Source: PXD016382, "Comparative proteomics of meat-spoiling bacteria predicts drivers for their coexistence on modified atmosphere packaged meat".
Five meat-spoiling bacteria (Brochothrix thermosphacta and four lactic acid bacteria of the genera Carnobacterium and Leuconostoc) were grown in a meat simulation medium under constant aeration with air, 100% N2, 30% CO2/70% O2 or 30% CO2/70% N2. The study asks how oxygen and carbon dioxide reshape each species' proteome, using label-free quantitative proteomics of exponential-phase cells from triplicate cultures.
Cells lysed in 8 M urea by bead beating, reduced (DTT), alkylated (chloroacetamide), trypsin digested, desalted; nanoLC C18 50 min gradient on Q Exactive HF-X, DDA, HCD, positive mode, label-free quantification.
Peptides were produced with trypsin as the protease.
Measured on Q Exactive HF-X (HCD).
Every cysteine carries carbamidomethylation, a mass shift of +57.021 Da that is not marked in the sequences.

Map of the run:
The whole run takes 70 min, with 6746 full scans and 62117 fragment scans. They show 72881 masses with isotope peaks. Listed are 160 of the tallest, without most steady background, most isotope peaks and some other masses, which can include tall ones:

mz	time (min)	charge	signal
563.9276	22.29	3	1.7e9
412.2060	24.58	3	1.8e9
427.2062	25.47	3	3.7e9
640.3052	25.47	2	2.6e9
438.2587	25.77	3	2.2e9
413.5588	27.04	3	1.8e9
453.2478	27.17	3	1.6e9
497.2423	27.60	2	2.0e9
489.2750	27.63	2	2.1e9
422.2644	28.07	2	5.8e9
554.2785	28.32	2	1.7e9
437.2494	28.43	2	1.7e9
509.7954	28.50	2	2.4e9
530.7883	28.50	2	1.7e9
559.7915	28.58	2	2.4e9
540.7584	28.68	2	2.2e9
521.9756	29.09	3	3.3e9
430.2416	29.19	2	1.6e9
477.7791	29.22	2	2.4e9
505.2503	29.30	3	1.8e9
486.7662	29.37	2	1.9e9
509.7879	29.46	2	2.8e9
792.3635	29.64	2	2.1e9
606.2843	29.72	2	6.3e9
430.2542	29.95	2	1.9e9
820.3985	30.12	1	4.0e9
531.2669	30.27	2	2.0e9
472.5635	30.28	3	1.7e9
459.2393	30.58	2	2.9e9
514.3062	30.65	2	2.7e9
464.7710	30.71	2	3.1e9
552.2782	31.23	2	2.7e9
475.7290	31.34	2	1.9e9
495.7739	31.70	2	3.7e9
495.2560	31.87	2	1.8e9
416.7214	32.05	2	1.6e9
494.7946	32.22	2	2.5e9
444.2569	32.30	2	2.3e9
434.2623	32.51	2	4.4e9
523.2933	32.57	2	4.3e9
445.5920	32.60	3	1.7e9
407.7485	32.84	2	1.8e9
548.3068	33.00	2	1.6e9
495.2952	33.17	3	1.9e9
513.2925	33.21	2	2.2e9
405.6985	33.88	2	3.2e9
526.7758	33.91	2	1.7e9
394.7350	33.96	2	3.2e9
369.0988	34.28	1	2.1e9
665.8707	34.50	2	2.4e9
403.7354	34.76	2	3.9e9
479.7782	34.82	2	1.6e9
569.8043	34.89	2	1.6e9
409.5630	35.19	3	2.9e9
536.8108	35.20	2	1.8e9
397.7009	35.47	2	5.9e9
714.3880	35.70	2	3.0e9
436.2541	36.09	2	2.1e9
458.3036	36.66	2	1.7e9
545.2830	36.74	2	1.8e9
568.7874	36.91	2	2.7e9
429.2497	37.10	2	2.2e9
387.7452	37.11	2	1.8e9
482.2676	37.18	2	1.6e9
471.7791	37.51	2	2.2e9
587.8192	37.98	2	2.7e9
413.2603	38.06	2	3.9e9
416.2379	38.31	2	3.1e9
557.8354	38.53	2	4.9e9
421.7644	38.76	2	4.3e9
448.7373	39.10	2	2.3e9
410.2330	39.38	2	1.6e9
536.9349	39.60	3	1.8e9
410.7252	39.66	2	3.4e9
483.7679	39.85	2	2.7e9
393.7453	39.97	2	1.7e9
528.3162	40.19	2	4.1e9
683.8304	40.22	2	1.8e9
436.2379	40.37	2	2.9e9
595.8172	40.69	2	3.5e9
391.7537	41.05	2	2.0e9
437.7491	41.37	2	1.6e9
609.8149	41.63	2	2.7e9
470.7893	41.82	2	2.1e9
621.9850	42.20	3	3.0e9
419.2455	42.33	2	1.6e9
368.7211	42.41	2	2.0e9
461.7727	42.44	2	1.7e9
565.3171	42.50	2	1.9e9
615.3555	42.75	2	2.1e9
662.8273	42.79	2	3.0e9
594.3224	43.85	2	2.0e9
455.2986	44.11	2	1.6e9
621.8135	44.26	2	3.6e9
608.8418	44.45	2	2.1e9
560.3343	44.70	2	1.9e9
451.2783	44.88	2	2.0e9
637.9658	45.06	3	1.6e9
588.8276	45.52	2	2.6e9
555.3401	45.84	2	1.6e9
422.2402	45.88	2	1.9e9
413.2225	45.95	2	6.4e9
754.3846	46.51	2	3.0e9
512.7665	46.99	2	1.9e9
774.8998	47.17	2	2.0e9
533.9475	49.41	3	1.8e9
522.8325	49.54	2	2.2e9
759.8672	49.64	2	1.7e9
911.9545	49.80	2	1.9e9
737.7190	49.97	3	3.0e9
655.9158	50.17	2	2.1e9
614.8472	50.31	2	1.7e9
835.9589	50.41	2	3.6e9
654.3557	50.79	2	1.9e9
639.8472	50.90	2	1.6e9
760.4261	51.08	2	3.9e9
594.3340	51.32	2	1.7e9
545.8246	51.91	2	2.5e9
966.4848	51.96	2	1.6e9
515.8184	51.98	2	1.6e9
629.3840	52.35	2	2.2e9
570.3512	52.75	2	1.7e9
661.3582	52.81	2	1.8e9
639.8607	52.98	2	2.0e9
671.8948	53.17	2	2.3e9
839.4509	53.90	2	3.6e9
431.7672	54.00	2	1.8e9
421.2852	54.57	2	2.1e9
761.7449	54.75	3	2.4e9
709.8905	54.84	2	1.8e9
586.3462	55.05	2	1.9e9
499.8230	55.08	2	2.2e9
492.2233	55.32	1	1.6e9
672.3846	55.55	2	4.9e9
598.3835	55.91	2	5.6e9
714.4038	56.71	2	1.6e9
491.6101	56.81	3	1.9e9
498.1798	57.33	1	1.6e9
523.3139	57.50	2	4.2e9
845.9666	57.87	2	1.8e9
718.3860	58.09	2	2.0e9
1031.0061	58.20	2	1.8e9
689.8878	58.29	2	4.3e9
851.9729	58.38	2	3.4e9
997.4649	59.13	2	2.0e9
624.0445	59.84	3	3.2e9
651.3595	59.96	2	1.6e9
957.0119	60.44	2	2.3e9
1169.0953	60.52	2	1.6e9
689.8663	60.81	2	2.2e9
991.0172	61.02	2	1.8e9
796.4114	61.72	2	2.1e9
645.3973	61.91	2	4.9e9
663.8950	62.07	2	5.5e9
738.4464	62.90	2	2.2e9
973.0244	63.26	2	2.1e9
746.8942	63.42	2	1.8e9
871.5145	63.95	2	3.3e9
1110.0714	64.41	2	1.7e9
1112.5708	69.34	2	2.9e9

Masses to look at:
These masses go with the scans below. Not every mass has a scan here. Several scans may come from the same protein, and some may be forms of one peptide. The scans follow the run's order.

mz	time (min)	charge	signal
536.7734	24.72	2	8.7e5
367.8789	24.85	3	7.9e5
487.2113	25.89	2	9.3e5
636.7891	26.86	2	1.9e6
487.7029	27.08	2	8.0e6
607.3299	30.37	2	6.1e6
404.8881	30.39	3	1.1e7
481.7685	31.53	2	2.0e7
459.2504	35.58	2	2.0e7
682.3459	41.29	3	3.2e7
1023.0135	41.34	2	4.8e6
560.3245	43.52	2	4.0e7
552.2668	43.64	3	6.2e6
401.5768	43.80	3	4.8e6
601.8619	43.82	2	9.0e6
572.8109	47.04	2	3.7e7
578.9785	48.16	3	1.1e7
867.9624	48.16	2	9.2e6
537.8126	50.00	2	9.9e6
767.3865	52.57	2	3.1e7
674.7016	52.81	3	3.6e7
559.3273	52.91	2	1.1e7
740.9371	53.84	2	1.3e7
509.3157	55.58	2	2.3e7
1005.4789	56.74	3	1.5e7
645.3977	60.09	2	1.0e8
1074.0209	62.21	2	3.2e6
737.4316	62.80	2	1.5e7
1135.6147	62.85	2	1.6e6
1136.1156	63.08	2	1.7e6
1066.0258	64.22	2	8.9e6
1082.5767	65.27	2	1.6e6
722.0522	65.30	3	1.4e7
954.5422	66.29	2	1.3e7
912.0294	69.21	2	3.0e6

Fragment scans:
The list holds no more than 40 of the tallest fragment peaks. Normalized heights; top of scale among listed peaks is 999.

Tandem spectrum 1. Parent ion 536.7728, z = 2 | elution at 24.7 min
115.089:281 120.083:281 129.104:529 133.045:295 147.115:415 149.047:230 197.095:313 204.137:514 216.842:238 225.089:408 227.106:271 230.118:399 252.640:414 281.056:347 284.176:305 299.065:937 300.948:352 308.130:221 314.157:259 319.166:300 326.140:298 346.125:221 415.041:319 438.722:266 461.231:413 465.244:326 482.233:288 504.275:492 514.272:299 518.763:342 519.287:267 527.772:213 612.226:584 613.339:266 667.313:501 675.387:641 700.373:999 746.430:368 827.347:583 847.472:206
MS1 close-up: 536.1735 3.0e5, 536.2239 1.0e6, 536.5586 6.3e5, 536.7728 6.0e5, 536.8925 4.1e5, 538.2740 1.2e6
Peptide: [Acetyl]-TTQSVTEHK
Est. probability: 0.90
Next best: -
Protein: Uncharacterized protein (CKN69_04180, A0A7Z8G6F3)
Peak annotations: 700.373 -> y6, 129.104 -> y1-18, 147.115 -> y1, 465.244 -> y8^2, 284.176 -> y2, 514.272 -> y4, 227.106 -> b2-18, 613.339 -> y5, 527.772 -> precursor-18^2

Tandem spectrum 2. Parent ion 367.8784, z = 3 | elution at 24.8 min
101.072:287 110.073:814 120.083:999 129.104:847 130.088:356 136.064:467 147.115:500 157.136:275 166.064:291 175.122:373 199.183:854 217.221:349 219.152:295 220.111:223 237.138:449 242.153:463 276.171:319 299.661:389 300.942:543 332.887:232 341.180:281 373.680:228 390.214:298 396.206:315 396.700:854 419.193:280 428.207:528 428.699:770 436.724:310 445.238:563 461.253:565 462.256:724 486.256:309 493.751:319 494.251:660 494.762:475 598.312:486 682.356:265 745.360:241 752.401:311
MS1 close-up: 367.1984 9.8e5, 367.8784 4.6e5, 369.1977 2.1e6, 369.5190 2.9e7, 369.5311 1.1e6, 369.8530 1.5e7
Peptide: IVHQTQTFK
Est. probability: 0.75
Next best: -
Protein: Uncharacterized protein (CKN69_04180, A0A7Z8G6F3), if the peptide is right
Peak annotations: 120.083 -> imm. F, 110.073 -> imm. H, 461.253 -> b4-17, 445.238 -> y7^2, 147.115 -> y1, 494.762 -> y8^2, 130.088 -> y1-17, 276.171 -> y2-18, 396.206 -> b7-17^2, 752.401 -> y6, 436.724 -> y7-17^2, 486.256 -> y8-17^2, 101.072 -> imm. Q

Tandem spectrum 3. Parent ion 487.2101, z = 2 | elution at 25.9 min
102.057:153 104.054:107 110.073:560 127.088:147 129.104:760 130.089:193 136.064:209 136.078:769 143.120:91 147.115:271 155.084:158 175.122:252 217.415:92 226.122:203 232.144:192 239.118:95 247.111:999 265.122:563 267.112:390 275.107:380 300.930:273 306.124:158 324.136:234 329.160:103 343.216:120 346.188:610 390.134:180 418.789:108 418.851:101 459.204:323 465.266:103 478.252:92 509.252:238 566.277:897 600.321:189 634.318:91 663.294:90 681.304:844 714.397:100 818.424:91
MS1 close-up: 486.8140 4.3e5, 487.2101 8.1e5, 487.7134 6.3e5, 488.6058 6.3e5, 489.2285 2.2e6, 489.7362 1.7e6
Peptide: EYDGYNGR
Est. probability: 0.99
Next best: -
Protein: Multidrug ABC transporter permease/ATP-binding protein (CKN69_09325, A0A2R7ZZQ7)
Peak annotations: 566.277 -> y5, 681.304 -> y6, 136.078 -> imm. Y, 346.188 -> y3, 265.122 -> a2, 275.107 -> b2-18, 175.122 -> y1, 509.252 -> y4, 232.144 -> y2, 390.134 -> b3-18, 102.057 -> a1, 329.160 -> y3-17, 663.294 -> y6-18

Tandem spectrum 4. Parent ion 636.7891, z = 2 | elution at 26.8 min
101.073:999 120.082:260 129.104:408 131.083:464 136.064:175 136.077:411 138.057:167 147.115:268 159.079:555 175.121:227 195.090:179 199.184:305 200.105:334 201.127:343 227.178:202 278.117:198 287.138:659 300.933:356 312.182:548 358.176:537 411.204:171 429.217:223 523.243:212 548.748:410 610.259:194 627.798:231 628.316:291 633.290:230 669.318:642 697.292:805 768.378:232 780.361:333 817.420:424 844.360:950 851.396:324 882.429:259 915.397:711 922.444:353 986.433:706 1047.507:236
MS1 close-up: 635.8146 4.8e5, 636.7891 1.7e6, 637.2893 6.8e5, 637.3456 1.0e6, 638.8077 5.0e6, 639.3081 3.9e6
Peptide: SAQAAFSSM[Oxidation]NDK
Est. probability: 0.99
Next best: -
Protein: Multidrug ABC transporter permease/ATP-binding protein (CKN69_09325, A0A2R7ZZQ7)
Peak annotations: 101.073 -> imm. Q, 844.360 -> y7, 697.292 -> y6, 915.397 -> y8, 986.433 -> y9, 287.138 -> b3, 159.079 -> b2, 358.176 -> b4, 131.083 -> a2, 548.748 -> y10-18^2, 129.104 -> y1-18, 922.444 -> y9-64, 200.105 -> int. AQ, 780.361 -> y7-64, 851.396 -> y8-64, 147.115 -> y1, 120.082 -> imm. F, 633.290 -> y6-64, 429.217 -> b5, 610.259 -> y5, 411.204 -> b5-18

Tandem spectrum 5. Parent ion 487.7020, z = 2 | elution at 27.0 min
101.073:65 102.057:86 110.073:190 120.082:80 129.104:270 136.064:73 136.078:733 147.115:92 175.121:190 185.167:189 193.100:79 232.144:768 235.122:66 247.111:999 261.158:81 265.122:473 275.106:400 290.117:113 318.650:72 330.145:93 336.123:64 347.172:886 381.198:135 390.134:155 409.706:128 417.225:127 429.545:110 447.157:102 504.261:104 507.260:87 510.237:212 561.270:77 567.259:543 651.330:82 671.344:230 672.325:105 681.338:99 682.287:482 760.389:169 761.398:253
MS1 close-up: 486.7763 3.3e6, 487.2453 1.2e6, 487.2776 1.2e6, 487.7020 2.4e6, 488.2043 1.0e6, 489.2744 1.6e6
Relative to scan 3, the neutral mass is about 0.98 Da heavier. The peaks in common include scan 3's y1 and y2. Shifted by that mass: that scan's y3 to 347.172, y4 to 510.237, y5 to 567.259, y6 to 682.287.
Peptide: EYDGYN[Deamidated]GR
Est. probability: 0.99
Next best: -
Protein: Multidrug ABC transporter permease/ATP-binding protein (CKN69_09325, A0A2R7ZZQ7)
Peak annotations: 247.111 -> y4-17^2, 347.172 -> y3, 232.144 -> y2, 136.078 -> imm. Y, 567.259 -> y5, 682.287 -> y6, 265.122 -> a2, 275.106 -> b2-18, 510.237 -> y4, 175.121 -> y1, 390.134 -> b3-18, 447.157 -> b4-18, 330.145 -> y3-17, 102.057 -> a1, 336.123 -> int. YDG

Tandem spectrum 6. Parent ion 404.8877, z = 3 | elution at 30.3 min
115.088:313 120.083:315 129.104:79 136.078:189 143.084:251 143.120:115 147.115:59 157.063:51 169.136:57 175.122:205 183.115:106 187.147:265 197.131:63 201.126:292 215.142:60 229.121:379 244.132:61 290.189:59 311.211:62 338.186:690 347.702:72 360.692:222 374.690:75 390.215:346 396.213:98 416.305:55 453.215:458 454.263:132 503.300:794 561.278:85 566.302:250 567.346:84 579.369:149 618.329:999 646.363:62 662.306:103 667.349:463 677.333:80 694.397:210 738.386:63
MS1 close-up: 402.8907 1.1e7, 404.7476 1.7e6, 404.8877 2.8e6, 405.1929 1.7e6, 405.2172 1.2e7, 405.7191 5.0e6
Peptide: SDQTTIIAAHR
Est. probability: 0.60
Next best: -
Protein: Multidrug ABC transporter permease/ATP-binding protein (CKN69_09325, A0A2R7ZZQ7), if the peptide is right
Peak annotations: 175.122 -> y1, 567.346 -> y5

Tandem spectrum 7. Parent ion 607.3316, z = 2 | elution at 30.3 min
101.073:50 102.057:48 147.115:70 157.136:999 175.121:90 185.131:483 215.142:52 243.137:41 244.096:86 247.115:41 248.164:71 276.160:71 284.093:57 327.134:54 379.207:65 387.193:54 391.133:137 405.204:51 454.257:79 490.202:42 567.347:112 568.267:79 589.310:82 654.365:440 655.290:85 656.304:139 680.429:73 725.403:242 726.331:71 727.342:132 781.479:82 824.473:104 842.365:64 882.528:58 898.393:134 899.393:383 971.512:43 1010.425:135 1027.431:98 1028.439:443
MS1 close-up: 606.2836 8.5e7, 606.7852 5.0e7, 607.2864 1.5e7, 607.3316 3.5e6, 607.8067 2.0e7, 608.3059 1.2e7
Peptide: SDQTTIIAAHR isolated at M+1
Est. probability: 0.90
Next best: -
Protein: Multidrug ABC transporter permease/ATP-binding protein (CKN69_09325, A0A2R7ZZQ7)
Peak annotations: 567.347 -> y5, 175.121 -> y1, 781.479 -> y7, 454.257 -> y4, 680.429 -> y6, 882.528 -> y8, 101.073 -> imm. Q

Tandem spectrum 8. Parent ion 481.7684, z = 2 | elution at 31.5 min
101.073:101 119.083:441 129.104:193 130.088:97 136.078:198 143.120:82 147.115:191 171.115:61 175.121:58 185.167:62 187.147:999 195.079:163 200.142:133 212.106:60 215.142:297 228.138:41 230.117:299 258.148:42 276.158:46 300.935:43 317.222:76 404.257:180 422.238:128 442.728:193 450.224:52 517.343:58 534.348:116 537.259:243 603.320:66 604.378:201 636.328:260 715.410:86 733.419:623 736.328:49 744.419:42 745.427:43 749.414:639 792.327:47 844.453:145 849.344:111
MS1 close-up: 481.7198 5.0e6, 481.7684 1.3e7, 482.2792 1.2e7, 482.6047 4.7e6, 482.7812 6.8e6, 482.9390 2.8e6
Peptide: TQESISGIK
Est. probability: 0.99
Next best: -
Protein: Multidrug ABC transporter permease/ATP-binding protein (CKN69_09325, A0A2R7ZZQ7)
Peak annotations: 733.419 -> y7, 230.117 -> b2, 604.378 -> y6, 129.104 -> y1-18, 147.115 -> y1, 404.257 -> y4, 844.453 -> y8-17, 422.238 -> y8-18^2, 101.073 -> imm. Q, 130.088 -> y1-17, 715.410 -> y7-18, 317.222 -> y3, 212.106 -> b2-18, 517.343 -> y5, 258.148 -> int. ISG

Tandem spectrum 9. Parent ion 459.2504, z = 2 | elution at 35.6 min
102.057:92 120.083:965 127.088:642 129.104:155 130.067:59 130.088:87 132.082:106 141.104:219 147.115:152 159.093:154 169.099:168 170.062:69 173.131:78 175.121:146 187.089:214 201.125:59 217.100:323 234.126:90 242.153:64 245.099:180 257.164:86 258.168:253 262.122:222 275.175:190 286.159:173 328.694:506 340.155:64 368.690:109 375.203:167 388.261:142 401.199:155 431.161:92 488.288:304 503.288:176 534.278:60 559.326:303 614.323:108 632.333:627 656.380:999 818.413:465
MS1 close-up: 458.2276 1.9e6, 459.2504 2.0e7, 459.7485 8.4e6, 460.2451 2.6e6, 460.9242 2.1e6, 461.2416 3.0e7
Peptide: FNPALAER
Est. probability: 0.98
Next best: -
Protein: Uncharacterized protein (CKN69_04180, A0A7Z8G6F3)
Peak annotations: 656.380 -> y6, 120.083 -> imm. F, 328.694 -> y6^2, 488.288 -> y4, 559.326 -> y5, 262.122 -> b2, 141.104 -> int. PA-28, 169.099 -> int. PA, 375.203 -> y3, 175.121 -> y1, 102.057 -> imm. E, 234.126 -> a2
Likely co-fragmented peptide: VWEDIQK/2 at m/z 459.25, with 147.115 -> y1, 275.175 -> y2, 286.159 -> b2, 388.261 -> y3, 503.288 -> y4, 632.333 -> y5, 818.413 -> y6

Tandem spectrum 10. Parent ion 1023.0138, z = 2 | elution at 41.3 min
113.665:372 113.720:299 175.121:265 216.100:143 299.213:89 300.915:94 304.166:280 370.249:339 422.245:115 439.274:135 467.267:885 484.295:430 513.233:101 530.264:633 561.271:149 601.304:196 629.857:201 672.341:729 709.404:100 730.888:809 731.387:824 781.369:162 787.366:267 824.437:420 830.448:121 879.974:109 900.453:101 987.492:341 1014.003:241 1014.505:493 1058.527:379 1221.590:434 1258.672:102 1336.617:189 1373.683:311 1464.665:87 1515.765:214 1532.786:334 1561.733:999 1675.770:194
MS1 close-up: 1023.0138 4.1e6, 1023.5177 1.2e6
Peptide: KGLANPQDYASIDAAPEER
Est. probability: 0.99
Next best: -
Protein: Elongation factor Tu (tuf, A0AAW8R7R3)
Peak annotations: 1561.733 -> y14, 467.267 -> b5-17, 672.341 -> y6, 530.264 -> y4, 1014.505 -> precursor-17^2, 1221.590 -> y11, 484.295 -> b5, 824.437 -> b8, 987.492 -> b9, 370.249 -> b4, 1373.683 -> b13, 304.166 -> y2, 787.366 -> y7, 175.121 -> y1, 1014.003 -> precursor-18^2, 1515.765 -> b15, 601.304 -> y5, 1675.770 -> y15, 1336.617 -> y12, 781.369 -> y14^2, 1258.672 -> b12, 900.453 -> y8, 513.233 -> y4-17, 709.404 -> b7, 299.213 -> b3, 1464.665 -> y13

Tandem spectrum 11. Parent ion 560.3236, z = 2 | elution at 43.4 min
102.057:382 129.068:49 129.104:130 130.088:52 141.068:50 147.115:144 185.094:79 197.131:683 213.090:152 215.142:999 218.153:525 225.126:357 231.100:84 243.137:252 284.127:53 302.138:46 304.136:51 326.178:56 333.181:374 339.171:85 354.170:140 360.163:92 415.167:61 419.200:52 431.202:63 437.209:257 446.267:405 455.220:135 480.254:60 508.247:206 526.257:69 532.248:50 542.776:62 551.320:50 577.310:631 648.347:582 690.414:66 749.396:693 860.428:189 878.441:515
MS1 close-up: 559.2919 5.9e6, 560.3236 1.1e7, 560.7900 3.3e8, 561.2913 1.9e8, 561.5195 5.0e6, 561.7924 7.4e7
Peptide: QSTILTTDLK
Est. probability: 0.75
Next best: -
Protein: Uncharacterized protein (CKN69_04180, A0A7Z8G6F3), if the peptide is right
Peak annotations: 577.310 -> y5, 860.428 -> b8, 147.115 -> y1, 690.414 -> y6, 130.088 -> y1-17, 551.320 -> precursor-18^2

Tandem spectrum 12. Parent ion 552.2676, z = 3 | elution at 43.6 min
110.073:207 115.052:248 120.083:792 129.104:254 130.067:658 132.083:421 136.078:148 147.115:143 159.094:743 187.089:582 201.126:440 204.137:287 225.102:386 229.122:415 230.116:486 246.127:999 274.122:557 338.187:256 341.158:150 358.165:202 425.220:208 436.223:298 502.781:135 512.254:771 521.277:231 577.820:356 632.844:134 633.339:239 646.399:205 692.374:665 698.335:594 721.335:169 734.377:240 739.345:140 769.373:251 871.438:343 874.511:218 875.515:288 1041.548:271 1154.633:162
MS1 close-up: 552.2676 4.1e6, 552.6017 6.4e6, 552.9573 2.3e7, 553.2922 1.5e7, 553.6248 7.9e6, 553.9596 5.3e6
Peptide: QIHGDTSFAWSYSR
Est. probability: 0.90
Next best: -
Protein: Uncharacterized protein (CKN69_04180, A0A7Z8G6F3)
Peak annotations: 120.083 -> imm. F, 512.254 -> y4, 159.094 -> imm. W, 698.335 -> y5, 769.373 -> y6, 425.220 -> y3, 110.073 -> imm. H, 721.335 -> b7-18, 341.158 -> y5-17^2, 136.078 -> imm. Y, 739.345 -> b7
Likely co-fragmented peptide: SWTQIGIHDSSLQGK/3 at m/z 552.96, with 147.115 -> y1, 204.137 -> y2, 274.122 -> b2, 734.377 -> y7, 871.438 -> y8, 1041.548 -> y10, 1154.633 -> y11

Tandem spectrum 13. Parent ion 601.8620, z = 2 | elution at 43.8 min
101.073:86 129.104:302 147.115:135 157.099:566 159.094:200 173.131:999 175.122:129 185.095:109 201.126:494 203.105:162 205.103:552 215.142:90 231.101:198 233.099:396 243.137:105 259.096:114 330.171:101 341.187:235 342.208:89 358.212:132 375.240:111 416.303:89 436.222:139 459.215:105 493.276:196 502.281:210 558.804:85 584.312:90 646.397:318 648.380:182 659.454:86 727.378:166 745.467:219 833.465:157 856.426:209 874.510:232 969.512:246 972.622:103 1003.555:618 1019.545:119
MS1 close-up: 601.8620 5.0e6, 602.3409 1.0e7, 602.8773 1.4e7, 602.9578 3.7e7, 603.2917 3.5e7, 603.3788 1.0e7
Peptide: TEEAILSALKK
Est. probability: 0.90
Next best: -
Protein: Multidrug ABC transporter permease/ATP-binding protein (CKN69_09325, A0A2R7ZZQ7)
Peak annotations: 231.101 -> b2, 203.105 -> a2, 147.115 -> y1, 972.622 -> y9, 659.454 -> y6

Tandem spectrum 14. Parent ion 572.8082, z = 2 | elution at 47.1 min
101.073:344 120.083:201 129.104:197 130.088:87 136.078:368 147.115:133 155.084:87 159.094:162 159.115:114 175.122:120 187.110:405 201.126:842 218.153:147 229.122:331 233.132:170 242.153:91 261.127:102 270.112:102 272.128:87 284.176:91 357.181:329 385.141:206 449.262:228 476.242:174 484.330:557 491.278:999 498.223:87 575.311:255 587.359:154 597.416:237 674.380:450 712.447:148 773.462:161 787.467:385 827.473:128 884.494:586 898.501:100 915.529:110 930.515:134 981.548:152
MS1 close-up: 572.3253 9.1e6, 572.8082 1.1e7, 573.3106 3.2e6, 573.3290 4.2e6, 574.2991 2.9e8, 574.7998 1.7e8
Peptide: YPGDDIPVIR
Est. probability: 0.90
Next best: -
Protein: Elongation factor Tu (tuf, A0AAW8R7R3)
Peak annotations: 491.278 -> y9^2, 884.494 -> y8, 484.330 -> y4, 136.078 -> imm. Y, 597.416 -> y5, 385.141 -> int. PGDD, 233.132 -> a2, 981.548 -> y9, 712.447 -> y6, 827.473 -> y7, 175.122 -> y1, 261.127 -> b2, 270.112 -> int. PGD, 498.223 -> int. PGDDI
Likely co-fragmented peptide: DLQIVVEEAK/2 at m/z 572.33, with 147.115 -> y1, 218.153 -> y2, 229.122 -> b2, 357.181 -> b3, 476.242 -> y4, 575.311 -> y5, 674.380 -> y6, 787.467 -> y7, 915.529 -> y8

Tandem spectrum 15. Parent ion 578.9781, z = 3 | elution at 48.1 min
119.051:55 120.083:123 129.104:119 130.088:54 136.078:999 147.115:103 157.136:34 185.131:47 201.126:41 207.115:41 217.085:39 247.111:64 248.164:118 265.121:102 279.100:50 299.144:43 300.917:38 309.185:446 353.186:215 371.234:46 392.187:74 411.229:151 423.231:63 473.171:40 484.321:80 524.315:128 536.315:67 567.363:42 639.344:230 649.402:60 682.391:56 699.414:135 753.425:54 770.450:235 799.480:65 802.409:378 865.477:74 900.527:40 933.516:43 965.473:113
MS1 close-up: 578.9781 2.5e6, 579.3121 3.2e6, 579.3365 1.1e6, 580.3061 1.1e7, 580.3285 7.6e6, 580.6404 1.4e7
Peptide: KLEITNAYYDIYTK
Est. probability: 0.99
Next best: -
Protein: Uncharacterized protein (CKN69_04180, A0A7Z8G6F3)
Peak annotations: 136.078 -> imm. Y, 802.409 -> y6, 770.450 -> b7, 639.344 -> y5, 411.229 -> y3, 699.414 -> b6, 524.315 -> y4, 129.104 -> y1-18, 248.164 -> y2, 965.473 -> y7, 147.115 -> y1, 265.121 -> int. YT, 484.321 -> b4, 392.187 -> int. YDI, 247.111 -> int. YT-18, 682.391 -> b6-17, 753.425 -> b7-17, 130.088 -> y1-17, 279.100 -> int. YD, 371.234 -> b3, 933.516 -> b8, 567.363 -> b5-18
Likely co-fragmented peptide: EYSEILFEK/2 at m/z 579.30, with 423.231 -> y3, 536.315 -> y4, 649.402 -> y5, 865.477 -> y7

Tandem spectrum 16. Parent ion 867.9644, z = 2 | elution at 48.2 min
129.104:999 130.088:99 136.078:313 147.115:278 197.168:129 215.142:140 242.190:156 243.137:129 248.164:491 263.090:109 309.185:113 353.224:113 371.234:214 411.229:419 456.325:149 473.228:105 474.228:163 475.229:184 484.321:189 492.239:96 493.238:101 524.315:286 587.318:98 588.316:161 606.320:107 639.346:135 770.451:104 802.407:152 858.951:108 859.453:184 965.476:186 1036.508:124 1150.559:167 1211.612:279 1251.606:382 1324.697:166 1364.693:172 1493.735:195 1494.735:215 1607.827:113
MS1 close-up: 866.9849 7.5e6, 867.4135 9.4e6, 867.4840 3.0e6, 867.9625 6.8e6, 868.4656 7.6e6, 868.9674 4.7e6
Same neutral mass as scan 15, at another charge and at about the same time. Shared peaks include scan 15's b7, y1, y2, y3, y4, y5, y6 and y7.
Peptide: KLEITNAYYDIYTK
Est. probability: 0.99
Next best: -
Protein: Uncharacterized protein (CKN69_04180, A0A7Z8G6F3)
Peak annotations: 129.104 -> y1-18, 248.164 -> y2, 411.229 -> y3, 1251.606 -> y10, 136.078 -> imm. Y, 524.315 -> y4, 1211.612 -> b10, 147.115 -> y1, 1494.735 -> y12 M+1, 371.234 -> b3, 1493.735 -> y12, 484.321 -> b4, 965.476 -> y7, 859.453 -> precursor-17^2, 1364.693 -> y11, 1150.559 -> y9, 1324.697 -> b11, 242.190 -> b2, 802.407 -> y6, 456.325 -> a4, 215.142 -> int. IT, 639.346 -> y5, 243.137 -> int. LE, 1036.508 -> y8, 353.224 -> b3-18, 858.951 -> precursor-18^2, 770.451 -> b7, 493.238 -> int. DIYT, 130.088 -> y1-17

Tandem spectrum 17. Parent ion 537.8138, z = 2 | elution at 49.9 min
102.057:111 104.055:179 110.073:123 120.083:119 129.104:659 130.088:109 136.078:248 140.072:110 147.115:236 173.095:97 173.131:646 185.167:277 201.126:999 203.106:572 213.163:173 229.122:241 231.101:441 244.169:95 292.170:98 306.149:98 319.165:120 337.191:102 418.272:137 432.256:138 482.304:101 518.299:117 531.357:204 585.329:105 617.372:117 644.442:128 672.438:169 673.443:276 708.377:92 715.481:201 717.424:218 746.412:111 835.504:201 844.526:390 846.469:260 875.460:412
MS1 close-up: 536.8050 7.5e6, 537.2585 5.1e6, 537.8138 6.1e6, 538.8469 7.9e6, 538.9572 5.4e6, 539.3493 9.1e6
Relative to scan 13, this peptide measures about 128.10 Da lighter. Shared peaks include that scan's b2 and y1. Moved by the same mass: scan 13's y6 to 531.357 (y5 here), y9 to 844.526 (y8 here).
Peptide: TEEAILSALK
Est. probability: 0.99
Next best: -
Protein: Multidrug ABC transporter permease/ATP-binding protein (CKN69_09325, A0A2R7ZZQ7)
Peak annotations: 129.104 -> y1-18, 203.106 -> a2, 231.101 -> b2, 844.526 -> y8, 147.115 -> y1, 531.357 -> y5, 715.481 -> y7, 418.272 -> y4, 644.442 -> y6, 102.057 -> imm. E, 130.088 -> y1-17

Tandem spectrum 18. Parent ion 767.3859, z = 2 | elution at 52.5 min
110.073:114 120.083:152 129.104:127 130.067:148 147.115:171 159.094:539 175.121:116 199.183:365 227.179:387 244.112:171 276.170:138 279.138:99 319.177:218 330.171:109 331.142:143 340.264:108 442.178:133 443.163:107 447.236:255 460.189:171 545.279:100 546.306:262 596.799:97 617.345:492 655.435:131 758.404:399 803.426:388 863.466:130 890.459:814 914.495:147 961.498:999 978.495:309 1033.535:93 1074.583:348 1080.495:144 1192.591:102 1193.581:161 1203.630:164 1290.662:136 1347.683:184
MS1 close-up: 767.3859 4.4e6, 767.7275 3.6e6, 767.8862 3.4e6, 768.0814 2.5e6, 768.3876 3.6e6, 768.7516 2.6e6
Peptide: WGSELASWAVQGSR
Est. probability: 0.99
Next best: -
Protein: Uncharacterized protein (CKN69_04180, A0A7Z8G6F3)
Peak annotations: 961.498 -> y9, 890.459 -> y8, 159.094 -> imm. W, 617.345 -> y6, 803.426 -> y7, 1074.583 -> y10, 546.306 -> y5, 447.236 -> y4, 319.177 -> y3, 1347.683 -> y13, 244.112 -> b2, 460.189 -> b4, 1203.630 -> y11, 331.142 -> b3, 1290.662 -> y12, 442.178 -> b4-18, 175.121 -> y1, 330.171 -> int. SEL

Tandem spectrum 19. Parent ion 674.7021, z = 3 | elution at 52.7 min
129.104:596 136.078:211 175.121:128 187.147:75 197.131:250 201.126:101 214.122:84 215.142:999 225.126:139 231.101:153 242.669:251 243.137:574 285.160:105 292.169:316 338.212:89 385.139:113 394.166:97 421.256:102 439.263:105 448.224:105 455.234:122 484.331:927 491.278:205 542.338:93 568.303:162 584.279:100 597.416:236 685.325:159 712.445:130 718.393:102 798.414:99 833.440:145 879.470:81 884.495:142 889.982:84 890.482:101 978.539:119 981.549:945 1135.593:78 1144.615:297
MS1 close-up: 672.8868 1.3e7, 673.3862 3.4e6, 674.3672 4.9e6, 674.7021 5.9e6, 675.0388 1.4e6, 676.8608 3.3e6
Peptide: ELLTEYKYPGDDIPVIR isolated at M+1
Est. probability: 0.99
Next best: -
Protein: Elongation factor Tu (tuf, A0AAW8R7R3)
Peak annotations: 215.142 -> a2, 981.549 -> y9, 484.331 -> y4, 243.137 -> b2, 292.169 -> int. YK, 1144.615 -> y10, 242.669 -> y4^2, 197.131 -> int. PV, 597.416 -> y5, 136.078 -> imm. Y, 491.278 -> y9^2, 568.303 -> b5-18, 231.101 -> int. TE, 833.440 -> y14^2, 884.495 -> y8, 225.126 -> b2-18, 712.445 -> y6, 175.121 -> y1, 455.234 -> int. YKY, 385.139 -> int. PGDD, 439.263 -> b4-18, 718.393 -> y12^2, 890.482 -> y15^2 M+1, 584.279 -> int. EYKY, 394.166 -> int. TEY, 338.212 -> b3-18, 889.982 -> y15^2

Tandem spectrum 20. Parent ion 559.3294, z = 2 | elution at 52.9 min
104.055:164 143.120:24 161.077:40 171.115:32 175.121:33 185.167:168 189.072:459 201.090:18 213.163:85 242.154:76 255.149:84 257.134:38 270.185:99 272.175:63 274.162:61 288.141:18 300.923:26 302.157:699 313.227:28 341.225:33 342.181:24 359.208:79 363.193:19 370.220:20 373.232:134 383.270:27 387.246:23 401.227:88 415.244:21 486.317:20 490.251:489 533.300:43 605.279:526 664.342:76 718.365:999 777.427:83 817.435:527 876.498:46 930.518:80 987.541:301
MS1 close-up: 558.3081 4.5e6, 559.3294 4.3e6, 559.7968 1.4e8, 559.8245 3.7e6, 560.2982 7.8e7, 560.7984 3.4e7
Peptide: AGLVIMGLSEK
Est. probability: 0.90
Next best: -
Protein: Metallophosphoesterase (CKN69_01780, A0A2R7ZYR6)
Peak annotations: 104.055 -> imm. M, 777.427 -> y7, 664.342 -> y6, 242.154 -> b3, 876.498 -> y8, 533.300 -> y5, 341.225 -> b4, 313.227 -> a4, 363.193 -> y3

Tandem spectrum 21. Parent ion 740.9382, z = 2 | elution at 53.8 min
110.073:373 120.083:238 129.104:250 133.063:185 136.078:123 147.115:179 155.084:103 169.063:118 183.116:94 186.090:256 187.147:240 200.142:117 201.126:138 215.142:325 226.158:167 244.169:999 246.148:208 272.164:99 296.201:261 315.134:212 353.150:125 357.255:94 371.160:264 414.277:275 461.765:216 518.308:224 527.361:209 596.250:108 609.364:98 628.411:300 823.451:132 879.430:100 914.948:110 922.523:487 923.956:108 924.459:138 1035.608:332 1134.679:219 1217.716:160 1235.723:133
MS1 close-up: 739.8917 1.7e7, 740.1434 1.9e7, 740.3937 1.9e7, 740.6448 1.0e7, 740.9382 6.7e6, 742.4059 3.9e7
Peptide: VNNRPELVIVTLN
Est. probability: 0.95
Next best: -
Protein: Metallophosphoesterase (CKN69_01780, A0A2R7ZYR6)
Peak annotations: 922.523 -> b8, 1035.608 -> b9, 518.308 -> b9^2, 1134.679 -> b10, 461.765 -> b8^2, 246.148 -> y2, 133.063 -> y1, 1217.716 -> b11-18, 1235.723 -> b11, 823.451 -> b7, 609.364 -> b11-18^2

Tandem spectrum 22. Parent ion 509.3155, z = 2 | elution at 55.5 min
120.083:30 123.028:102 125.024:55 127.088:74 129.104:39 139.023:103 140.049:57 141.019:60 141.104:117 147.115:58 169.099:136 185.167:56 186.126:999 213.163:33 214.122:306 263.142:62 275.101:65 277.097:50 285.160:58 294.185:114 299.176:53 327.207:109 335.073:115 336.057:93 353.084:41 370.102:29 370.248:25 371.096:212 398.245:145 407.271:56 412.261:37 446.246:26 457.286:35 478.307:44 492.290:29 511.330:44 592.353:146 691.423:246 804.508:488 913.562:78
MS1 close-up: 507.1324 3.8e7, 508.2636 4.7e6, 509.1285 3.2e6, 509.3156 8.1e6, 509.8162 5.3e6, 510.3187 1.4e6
Peptide: NVLVNALFK
Est. probability: 0.99
Next best: -
Protein: Uncharacterized protein (CKN69_04180, A0A7Z8G6F3)
Peak annotations: 186.126 -> a2, 804.508 -> y7, 214.122 -> b2, 691.423 -> y6, 592.353 -> y5, 398.245 -> int. LVNA, 294.185 -> y2, 327.207 -> b3, 147.115 -> y1, 285.160 -> int. VNA, 185.167 -> int. VL-28, 407.271 -> y3, 299.176 -> int. NAL, 478.307 -> y4, 129.104 -> y1-18, 213.163 -> int. VL, 120.083 -> imm. F, 446.246 -> int. NALF

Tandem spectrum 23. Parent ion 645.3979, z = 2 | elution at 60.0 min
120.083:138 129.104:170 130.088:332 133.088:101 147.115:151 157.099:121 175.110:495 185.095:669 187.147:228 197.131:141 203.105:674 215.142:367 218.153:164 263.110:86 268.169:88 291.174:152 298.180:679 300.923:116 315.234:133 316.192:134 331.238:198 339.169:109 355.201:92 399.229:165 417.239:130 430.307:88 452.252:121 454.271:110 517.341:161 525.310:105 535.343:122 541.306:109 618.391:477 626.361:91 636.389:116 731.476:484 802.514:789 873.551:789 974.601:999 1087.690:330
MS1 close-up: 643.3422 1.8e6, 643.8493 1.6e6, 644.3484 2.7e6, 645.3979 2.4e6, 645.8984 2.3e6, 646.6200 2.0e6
Peptide: TTLTAAITSVLAK
Est. probability: 0.99
Next best: -
Protein: Elongation factor Tu (tuf, A0AAW8R7R3)
Peak annotations: 974.601 -> y10, 802.514 -> y8, 873.551 -> y9, 298.180 -> b3-18, 203.105 -> b2, 185.095 -> b2-18, 175.110 -> a2, 731.476 -> y7, 618.391 -> y6, 215.142 -> int. TL, 130.088 -> y1-17, 1087.690 -> y11, 187.147 -> int. TL-28, 331.238 -> y3, 129.104 -> y1-18, 399.229 -> b4-18, 218.153 -> y2, 517.341 -> y5, 147.115 -> y1, 197.131 -> int. TL-18, 316.192 -> b3, 417.239 -> b4, 535.343 -> y11-18^2, 636.389 -> precursor-18^2, 541.306 -> b6-18, 430.307 -> y4

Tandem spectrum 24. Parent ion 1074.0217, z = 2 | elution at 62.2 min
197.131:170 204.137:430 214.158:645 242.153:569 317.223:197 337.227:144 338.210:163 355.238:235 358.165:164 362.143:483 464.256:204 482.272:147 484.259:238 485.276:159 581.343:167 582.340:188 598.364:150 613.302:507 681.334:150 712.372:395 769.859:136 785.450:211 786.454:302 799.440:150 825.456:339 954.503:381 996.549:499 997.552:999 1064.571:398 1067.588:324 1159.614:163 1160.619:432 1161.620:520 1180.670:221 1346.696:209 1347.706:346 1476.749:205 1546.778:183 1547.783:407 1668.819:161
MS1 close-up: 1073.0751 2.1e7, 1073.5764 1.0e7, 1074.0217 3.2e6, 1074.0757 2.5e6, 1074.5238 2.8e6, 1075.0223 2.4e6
Peptide: EDLVDDPELTDLVEM[Oxidation]EIR
Est. probability: 0.60
Next best: -
Protein: Elongation factor Tu (tuf, A0AAW8R7R3), if the peptide is right
Peak annotations: 358.165 -> b3

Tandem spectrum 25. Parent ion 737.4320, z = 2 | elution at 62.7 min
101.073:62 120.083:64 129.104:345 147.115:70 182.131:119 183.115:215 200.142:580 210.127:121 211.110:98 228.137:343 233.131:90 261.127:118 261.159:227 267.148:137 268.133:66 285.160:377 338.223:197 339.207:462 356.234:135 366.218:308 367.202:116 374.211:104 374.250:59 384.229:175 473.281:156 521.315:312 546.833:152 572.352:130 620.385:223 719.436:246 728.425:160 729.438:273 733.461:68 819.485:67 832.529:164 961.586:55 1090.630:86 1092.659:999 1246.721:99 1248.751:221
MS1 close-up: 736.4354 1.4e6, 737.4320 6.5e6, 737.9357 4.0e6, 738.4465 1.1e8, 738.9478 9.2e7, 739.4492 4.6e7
Peptide: QVGVEDLIVFINK
Est. probability: 0.99
Next best: -
Protein: Elongation factor Tu (tuf, A0AAW8R7R3)
Peak annotations: 200.142 -> a2, 285.160 -> b3, 129.104 -> y1-18, 228.137 -> b2, 521.315 -> y4, 366.218 -> b4-18, 261.159 -> y2, 620.385 -> y5, 384.229 -> b4, 728.425 -> precursor-18^2, 267.148 -> b3-18, 356.234 -> y3-18, 210.127 -> b2-18, 367.202 -> b4-17, 1246.721 -> y11, 211.110 -> b2-17, 1090.630 -> y9, 147.115 -> y1, 268.133 -> b3-17, 120.083 -> imm. F, 101.073 -> a1, 961.586 -> y8

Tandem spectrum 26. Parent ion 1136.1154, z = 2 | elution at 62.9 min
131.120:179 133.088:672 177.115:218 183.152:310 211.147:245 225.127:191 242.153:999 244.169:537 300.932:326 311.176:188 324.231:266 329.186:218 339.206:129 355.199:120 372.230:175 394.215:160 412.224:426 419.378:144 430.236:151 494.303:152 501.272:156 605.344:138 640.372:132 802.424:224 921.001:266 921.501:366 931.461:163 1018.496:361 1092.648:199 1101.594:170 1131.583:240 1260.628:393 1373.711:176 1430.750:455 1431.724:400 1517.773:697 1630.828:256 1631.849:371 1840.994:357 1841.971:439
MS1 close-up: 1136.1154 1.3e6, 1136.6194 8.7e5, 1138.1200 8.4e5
Peptide: LQSTPILSGIELSEGMLEQPK isolated at M+1
Est. probability: 0.99
Next best: -
Protein: Metallophosphoesterase (CKN69_01780, A0A2R7ZYR6)
Peak annotations: 242.153 -> b2, 1517.773 -> y14, 244.169 -> y2, 1430.750 -> y13, 412.224 -> b4-18, 1260.628 -> y11, 921.501 -> y17^2 M+1, 1018.496 -> y9, 1840.994 -> y17, 183.152 -> int. PI-28, 921.001 -> y17^2, 324.231 -> int. PIL, 211.147 -> int. PI, 1131.583 -> y10, 802.424 -> y7, 329.186 -> b3, 225.127 -> b2-17, 311.176 -> b3-18, 1373.711 -> y12, 372.230 -> y3, 931.461 -> y8, 501.272 -> y4, 430.236 -> b4, 640.372 -> b6, 355.199 -> y3-17

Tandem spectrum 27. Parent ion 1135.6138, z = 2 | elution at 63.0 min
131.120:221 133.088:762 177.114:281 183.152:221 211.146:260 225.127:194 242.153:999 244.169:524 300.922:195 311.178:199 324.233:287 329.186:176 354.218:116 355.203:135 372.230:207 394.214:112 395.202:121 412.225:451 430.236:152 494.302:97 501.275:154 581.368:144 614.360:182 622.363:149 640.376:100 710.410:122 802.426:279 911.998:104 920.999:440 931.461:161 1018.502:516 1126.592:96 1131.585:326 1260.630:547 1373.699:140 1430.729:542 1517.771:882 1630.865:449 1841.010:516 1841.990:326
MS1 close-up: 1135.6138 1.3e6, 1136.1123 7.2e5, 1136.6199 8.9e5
Peptide: LQSTPILSGIELSEGMLEQPK
Est. probability: 0.99
Next best: -
Protein: Metallophosphoesterase (CKN69_01780, A0A2R7ZYR6)
Peak annotations: 242.153 -> b2, 1517.771 -> y14, 1260.630 -> y11, 1430.729 -> y13, 244.169 -> y2, 1841.010 -> y17, 1018.502 -> y9, 412.225 -> b4-18, 1630.865 -> y15, 920.999 -> y17^2, 1131.585 -> y10, 324.233 -> int. PIL, 802.426 -> y7, 211.146 -> int. PI, 183.152 -> int. PI-28, 372.230 -> y3, 311.178 -> b3-18, 225.127 -> b2-17, 614.360 -> y5, 329.186 -> b3, 931.461 -> y8, 501.275 -> y4, 430.236 -> b4, 622.363 -> b6-18, 355.203 -> y3-17, 354.218 -> y3-18, 911.998 -> y17-18^2, 640.376 -> b6

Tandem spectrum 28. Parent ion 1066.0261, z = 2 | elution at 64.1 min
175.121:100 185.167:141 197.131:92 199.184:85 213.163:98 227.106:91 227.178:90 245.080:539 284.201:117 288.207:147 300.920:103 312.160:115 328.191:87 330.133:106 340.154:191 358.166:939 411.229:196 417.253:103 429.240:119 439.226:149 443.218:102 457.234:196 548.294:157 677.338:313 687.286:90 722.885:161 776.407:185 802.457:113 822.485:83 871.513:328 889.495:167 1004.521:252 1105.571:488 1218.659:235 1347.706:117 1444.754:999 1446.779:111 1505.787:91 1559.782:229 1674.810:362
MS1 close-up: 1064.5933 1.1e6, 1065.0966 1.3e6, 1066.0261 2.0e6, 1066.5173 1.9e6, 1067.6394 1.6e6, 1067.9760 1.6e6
Peptide: EDLVDDPELTDLVEMEIR
Est. probability: 0.99
Next best: -
Protein: Elongation factor Tu (tuf, A0AAW8R7R3)
Peak annotations: 1444.754 -> y12, 358.166 -> b3, 245.080 -> b2, 1105.571 -> y9, 1674.810 -> y14, 677.338 -> y5, 1004.521 -> y8, 1218.659 -> y10, 1559.782 -> y13, 457.234 -> b4, 340.154 -> b3-18, 776.407 -> y6, 889.495 -> y7, 722.885 -> y12^2, 548.294 -> y4, 439.226 -> b4-18, 288.207 -> y2, 185.167 -> int. LV-28, 429.240 -> a4, 1347.706 -> y11, 330.133 -> int. VDD, 417.253 -> y3, 443.218 -> int. DLVD, 175.121 -> y1, 213.163 -> int. LV, 227.106 -> int. PE, 687.286 -> b6, 328.191 -> int. DLV

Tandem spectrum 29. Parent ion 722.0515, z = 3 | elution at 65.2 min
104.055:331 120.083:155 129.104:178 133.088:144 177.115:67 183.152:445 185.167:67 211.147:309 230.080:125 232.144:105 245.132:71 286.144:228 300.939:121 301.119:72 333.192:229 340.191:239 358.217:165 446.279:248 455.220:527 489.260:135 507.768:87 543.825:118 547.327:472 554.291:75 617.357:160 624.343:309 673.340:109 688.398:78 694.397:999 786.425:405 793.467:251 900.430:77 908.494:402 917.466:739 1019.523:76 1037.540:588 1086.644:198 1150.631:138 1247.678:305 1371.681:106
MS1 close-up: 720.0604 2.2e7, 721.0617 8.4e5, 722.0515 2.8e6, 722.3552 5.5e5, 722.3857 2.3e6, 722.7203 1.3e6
Peptide: DNAKPFLMPIEDVFTITGR
Est. probability: 0.99
Next best: -
Protein: Elongation factor Tu (tuf, A0AAW8R7R3)
Peak annotations: 694.397 -> y6, 917.466 -> b8, 1037.540 -> y9, 455.220 -> int. PIED, 547.327 -> y5, 183.152 -> int. PI-28, 786.425 -> b7, 908.494 -> y8, 104.055 -> imm. M, 624.343 -> y11^2, 211.147 -> int. PI, 1247.678 -> y11, 793.467 -> y7, 446.279 -> y4, 340.191 -> int. PIE, 333.192 -> y3, 358.217 -> int. PFL, 120.083 -> imm. F, 1150.631 -> y10, 489.260 -> int. PFLM, 230.080 -> b2, 673.340 -> b6, 1371.681 -> b12, 232.144 -> y2, 507.768 -> b9^2, 1019.523 -> y9-18, 554.291 -> int. PIEDV, 301.119 -> b3, 245.132 -> int. PF

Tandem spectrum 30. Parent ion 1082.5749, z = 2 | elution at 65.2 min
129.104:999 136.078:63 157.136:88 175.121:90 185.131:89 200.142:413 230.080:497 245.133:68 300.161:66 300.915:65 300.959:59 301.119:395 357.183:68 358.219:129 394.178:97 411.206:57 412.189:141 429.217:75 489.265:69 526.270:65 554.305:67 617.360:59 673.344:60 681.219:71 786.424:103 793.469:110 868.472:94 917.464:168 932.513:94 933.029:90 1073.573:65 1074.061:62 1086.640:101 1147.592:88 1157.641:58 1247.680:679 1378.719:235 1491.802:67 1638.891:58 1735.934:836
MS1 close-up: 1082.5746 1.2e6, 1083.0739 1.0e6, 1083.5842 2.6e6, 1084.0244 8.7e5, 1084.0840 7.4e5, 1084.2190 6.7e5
Same neutral mass as scan 29, at another charge and at about the same time. The peaks in common include scan 29's b2, b3, b6, b7, b8, y7 and y11.
Peptide: DNAKPFLMPIEDVFTITGR
Est. probability: 0.99
Next best: -
Protein: Elongation factor Tu (tuf, A0AAW8R7R3)
Peak annotations: 1735.934 -> y15, 1247.680 -> y11, 230.080 -> b2, 200.142 -> int. AK, 301.119 -> b3, 1378.719 -> y12, 917.464 -> b8, 412.189 -> b4-17, 358.219 -> int. PFL, 793.469 -> y7, 786.424 -> b7, 932.513 -> y16^2, 868.472 -> y15^2, 175.121 -> y1, 429.217 -> b4, 245.133 -> int. PF, 1491.802 -> y13, 1073.573 -> precursor-18^2, 526.270 -> b5, 1074.061 -> precursor-17^2, 673.344 -> b6, 1638.891 -> y14, 411.206 -> b4-18

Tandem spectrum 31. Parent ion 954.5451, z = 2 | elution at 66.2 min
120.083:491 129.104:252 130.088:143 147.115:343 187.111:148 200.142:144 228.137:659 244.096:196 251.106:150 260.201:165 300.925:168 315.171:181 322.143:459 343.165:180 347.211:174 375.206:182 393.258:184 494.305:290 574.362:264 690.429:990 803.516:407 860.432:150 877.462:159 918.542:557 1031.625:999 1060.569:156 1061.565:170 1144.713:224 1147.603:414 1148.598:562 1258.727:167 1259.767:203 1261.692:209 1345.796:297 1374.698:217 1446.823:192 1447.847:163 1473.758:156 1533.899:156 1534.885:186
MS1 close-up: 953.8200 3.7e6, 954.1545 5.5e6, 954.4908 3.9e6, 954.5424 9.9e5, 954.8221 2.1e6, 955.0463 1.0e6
Peptide: GGIFSTSNIIDLPVTFVK
Est. probability: 0.99
Next best: -
Protein: Uncharacterized protein (CKN69_04180, A0A7Z8G6F3)
Peak annotations: 1031.625 -> y9, 690.429 -> y6, 228.137 -> b3, 918.542 -> y8, 120.083 -> imm. F, 803.516 -> y7, 147.115 -> y1, 1345.796 -> y12, 494.305 -> y4, 129.104 -> y1-18, 1144.713 -> y10, 393.258 -> y3, 375.206 -> b4, 315.171 -> int. SNI, 347.211 -> a4, 877.462 -> b9, 860.432 -> b9-17, 200.142 -> a3, 130.088 -> y1-17

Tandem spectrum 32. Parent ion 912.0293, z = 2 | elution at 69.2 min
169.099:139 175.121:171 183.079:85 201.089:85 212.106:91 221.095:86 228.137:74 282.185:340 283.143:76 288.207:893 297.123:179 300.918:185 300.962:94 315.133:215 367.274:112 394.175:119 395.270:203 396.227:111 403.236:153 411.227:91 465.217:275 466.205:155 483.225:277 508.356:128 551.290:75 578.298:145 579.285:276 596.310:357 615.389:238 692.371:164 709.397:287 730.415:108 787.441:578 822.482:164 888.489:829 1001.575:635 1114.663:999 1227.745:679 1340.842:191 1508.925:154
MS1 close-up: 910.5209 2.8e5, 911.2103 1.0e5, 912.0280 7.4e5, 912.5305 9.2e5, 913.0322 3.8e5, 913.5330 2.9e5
Peptide: EANPALILLTGDLVDIR
Est. probability: 0.99
Next best: -
Protein: Metallophosphoesterase (CKN69_01780, A0A2R7ZYR6)
Peak annotations: 1114.663 -> y10, 288.207 -> y2, 888.489 -> y8, 1227.745 -> y11, 1001.575 -> y9, 787.441 -> y7, 596.310 -> b6, 282.185 -> int. PAL, 709.397 -> b7, 483.225 -> b5, 579.285 -> b6-17, 465.217 -> b5-18, 615.389 -> y5, 315.133 -> b3, 395.270 -> int. PALI, 1340.842 -> y12, 297.123 -> b3-18, 175.121 -> y1, 692.371 -> b7-17, 822.482 -> b8, 1508.925 -> y14, 403.236 -> y3, 578.298 -> b6-18, 169.099 -> int. PA, 508.356 -> int. PALIL, 394.175 -> b4-18, 396.227 -> int. NPAL, 730.415 -> y6, 212.106 -> int. NP, 201.089 -> b2, 183.079 -> b2-18, 283.143 -> int. ANP

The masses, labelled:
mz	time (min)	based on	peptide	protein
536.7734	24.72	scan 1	[Acetyl]-TTQSVTEHK	Uncharacterized protein (A0A7Z8G6F3)
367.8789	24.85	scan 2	IVHQTQTFK (uncertain)	Uncharacterized protein (A0A7Z8G6F3), if the peptide is right
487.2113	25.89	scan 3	EYDGYNGR	Multidrug ABC transporter permease/ATP-binding protein (A0A2R7ZZQ7)
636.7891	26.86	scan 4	SAQAAFSSM[Oxidation]NDK	Multidrug ABC transporter permease/ATP-binding protein (A0A2R7ZZQ7)
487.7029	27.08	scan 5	EYDGYN[Deamidated]GR	Multidrug ABC transporter permease/ATP-binding protein (A0A2R7ZZQ7)
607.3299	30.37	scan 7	SDQTTIIAAHR isolated at M+1	Multidrug ABC transporter permease/ATP-binding protein (A0A2R7ZZQ7)
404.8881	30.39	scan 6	SDQTTIIAAHR (uncertain)	Multidrug ABC transporter permease/ATP-binding protein (A0A2R7ZZQ7), if the peptide is right
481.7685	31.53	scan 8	TQESISGIK	Multidrug ABC transporter permease/ATP-binding protein (A0A2R7ZZQ7)
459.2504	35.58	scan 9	FNPALAER	Uncharacterized protein (A0A7Z8G6F3)
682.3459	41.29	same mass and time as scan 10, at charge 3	KGLANPQDYASIDAAPEER	tuf
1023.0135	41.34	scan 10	KGLANPQDYASIDAAPEER	tuf
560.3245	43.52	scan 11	QSTILTTDLK (uncertain)	Uncharacterized protein (A0A7Z8G6F3), if the peptide is right
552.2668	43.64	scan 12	QIHGDTSFAWSYSR	Uncharacterized protein (A0A7Z8G6F3)
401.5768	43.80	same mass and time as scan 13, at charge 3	TEEAILSALKK	Multidrug ABC transporter permease/ATP-binding protein (A0A2R7ZZQ7)
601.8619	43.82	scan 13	TEEAILSALKK	Multidrug ABC transporter permease/ATP-binding protein (A0A2R7ZZQ7)
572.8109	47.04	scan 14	YPGDDIPVIR	tuf
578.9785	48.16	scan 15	KLEITNAYYDIYTK	Uncharacterized protein (A0A7Z8G6F3)
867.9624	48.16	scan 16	KLEITNAYYDIYTK	Uncharacterized protein (A0A7Z8G6F3)
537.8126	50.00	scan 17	TEEAILSALK	Multidrug ABC transporter permease/ATP-binding protein (A0A2R7ZZQ7)
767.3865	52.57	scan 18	WGSELASWAVQGSR	Uncharacterized protein (A0A7Z8G6F3)
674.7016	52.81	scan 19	ELLTEYKYPGDDIPVIR isolated at M+1	tuf
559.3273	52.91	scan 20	AGLVIMGLSEK	Metallophosphoesterase (A0A2R7ZYR6)
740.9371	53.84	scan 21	VNNRPELVIVTLN	Metallophosphoesterase (A0A2R7ZYR6)
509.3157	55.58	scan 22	NVLVNALFK	Uncharacterized protein (A0A7Z8G6F3)
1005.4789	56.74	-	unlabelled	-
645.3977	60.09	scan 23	TTLTAAITSVLAK	tuf
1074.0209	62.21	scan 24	EDLVDDPELTDLVEM[Oxidation]EIR (uncertain)	tuf, if the peptide is right
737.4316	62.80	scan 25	QVGVEDLIVFINK	tuf
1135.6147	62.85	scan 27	LQSTPILSGIELSEGMLEQPK	Metallophosphoesterase (A0A2R7ZYR6)
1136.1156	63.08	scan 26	LQSTPILSGIELSEGMLEQPK isolated at M+1	Metallophosphoesterase (A0A2R7ZYR6)
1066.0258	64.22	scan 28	EDLVDDPELTDLVEMEIR	tuf
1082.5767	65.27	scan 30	DNAKPFLMPIEDVFTITGR	tuf
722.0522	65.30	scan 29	DNAKPFLMPIEDVFTITGR	tuf
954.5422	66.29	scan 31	GGIFSTSNIIDLPVTFVK	Uncharacterized protein (A0A7Z8G6F3)
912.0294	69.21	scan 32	EANPALILLTGDLVDIR	Metallophosphoesterase (A0A2R7ZYR6)

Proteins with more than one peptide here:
- Scans 1, 9, 12, 15, 16, 18, 22 and 31: 7 peptides of Uncharacterized protein (CKN69_04180, A0A7Z8G6F3). These scans cover residues 2-10, 57-84, 235-260, 414-422 and 479-492 of its 501 residues. Scans 2 and 11 may belong here too.
- Scans 3, 4, 5, 7, 8, 13 and 17: 6 peptides of Multidrug ABC transporter permease/ATP-binding protein (CKN69_09325, A0A2R7ZZQ7). These scans cover residues 188-208, 386-393, 508-518 and 521-531 of its 583 residues. Scan 6 may belong here too.
- Scans 10, 14, 19, 23, 25, 28, 29 and 30: 7 peptides of Elongation factor Tu (tuf, A0AAW8R7R3). These scans cover residues 26-57, 125-172 and 206-224 of its 395 residues. Scan 24 may belong here too.
- Scans 20, 21, 26, 27 and 32: 4 peptides of Metallophosphoesterase (CKN69_01780, A0A2R7ZYR6). These scans cover residues 70-86, 149-159, 164-184 and 267-279 of its 279 residues.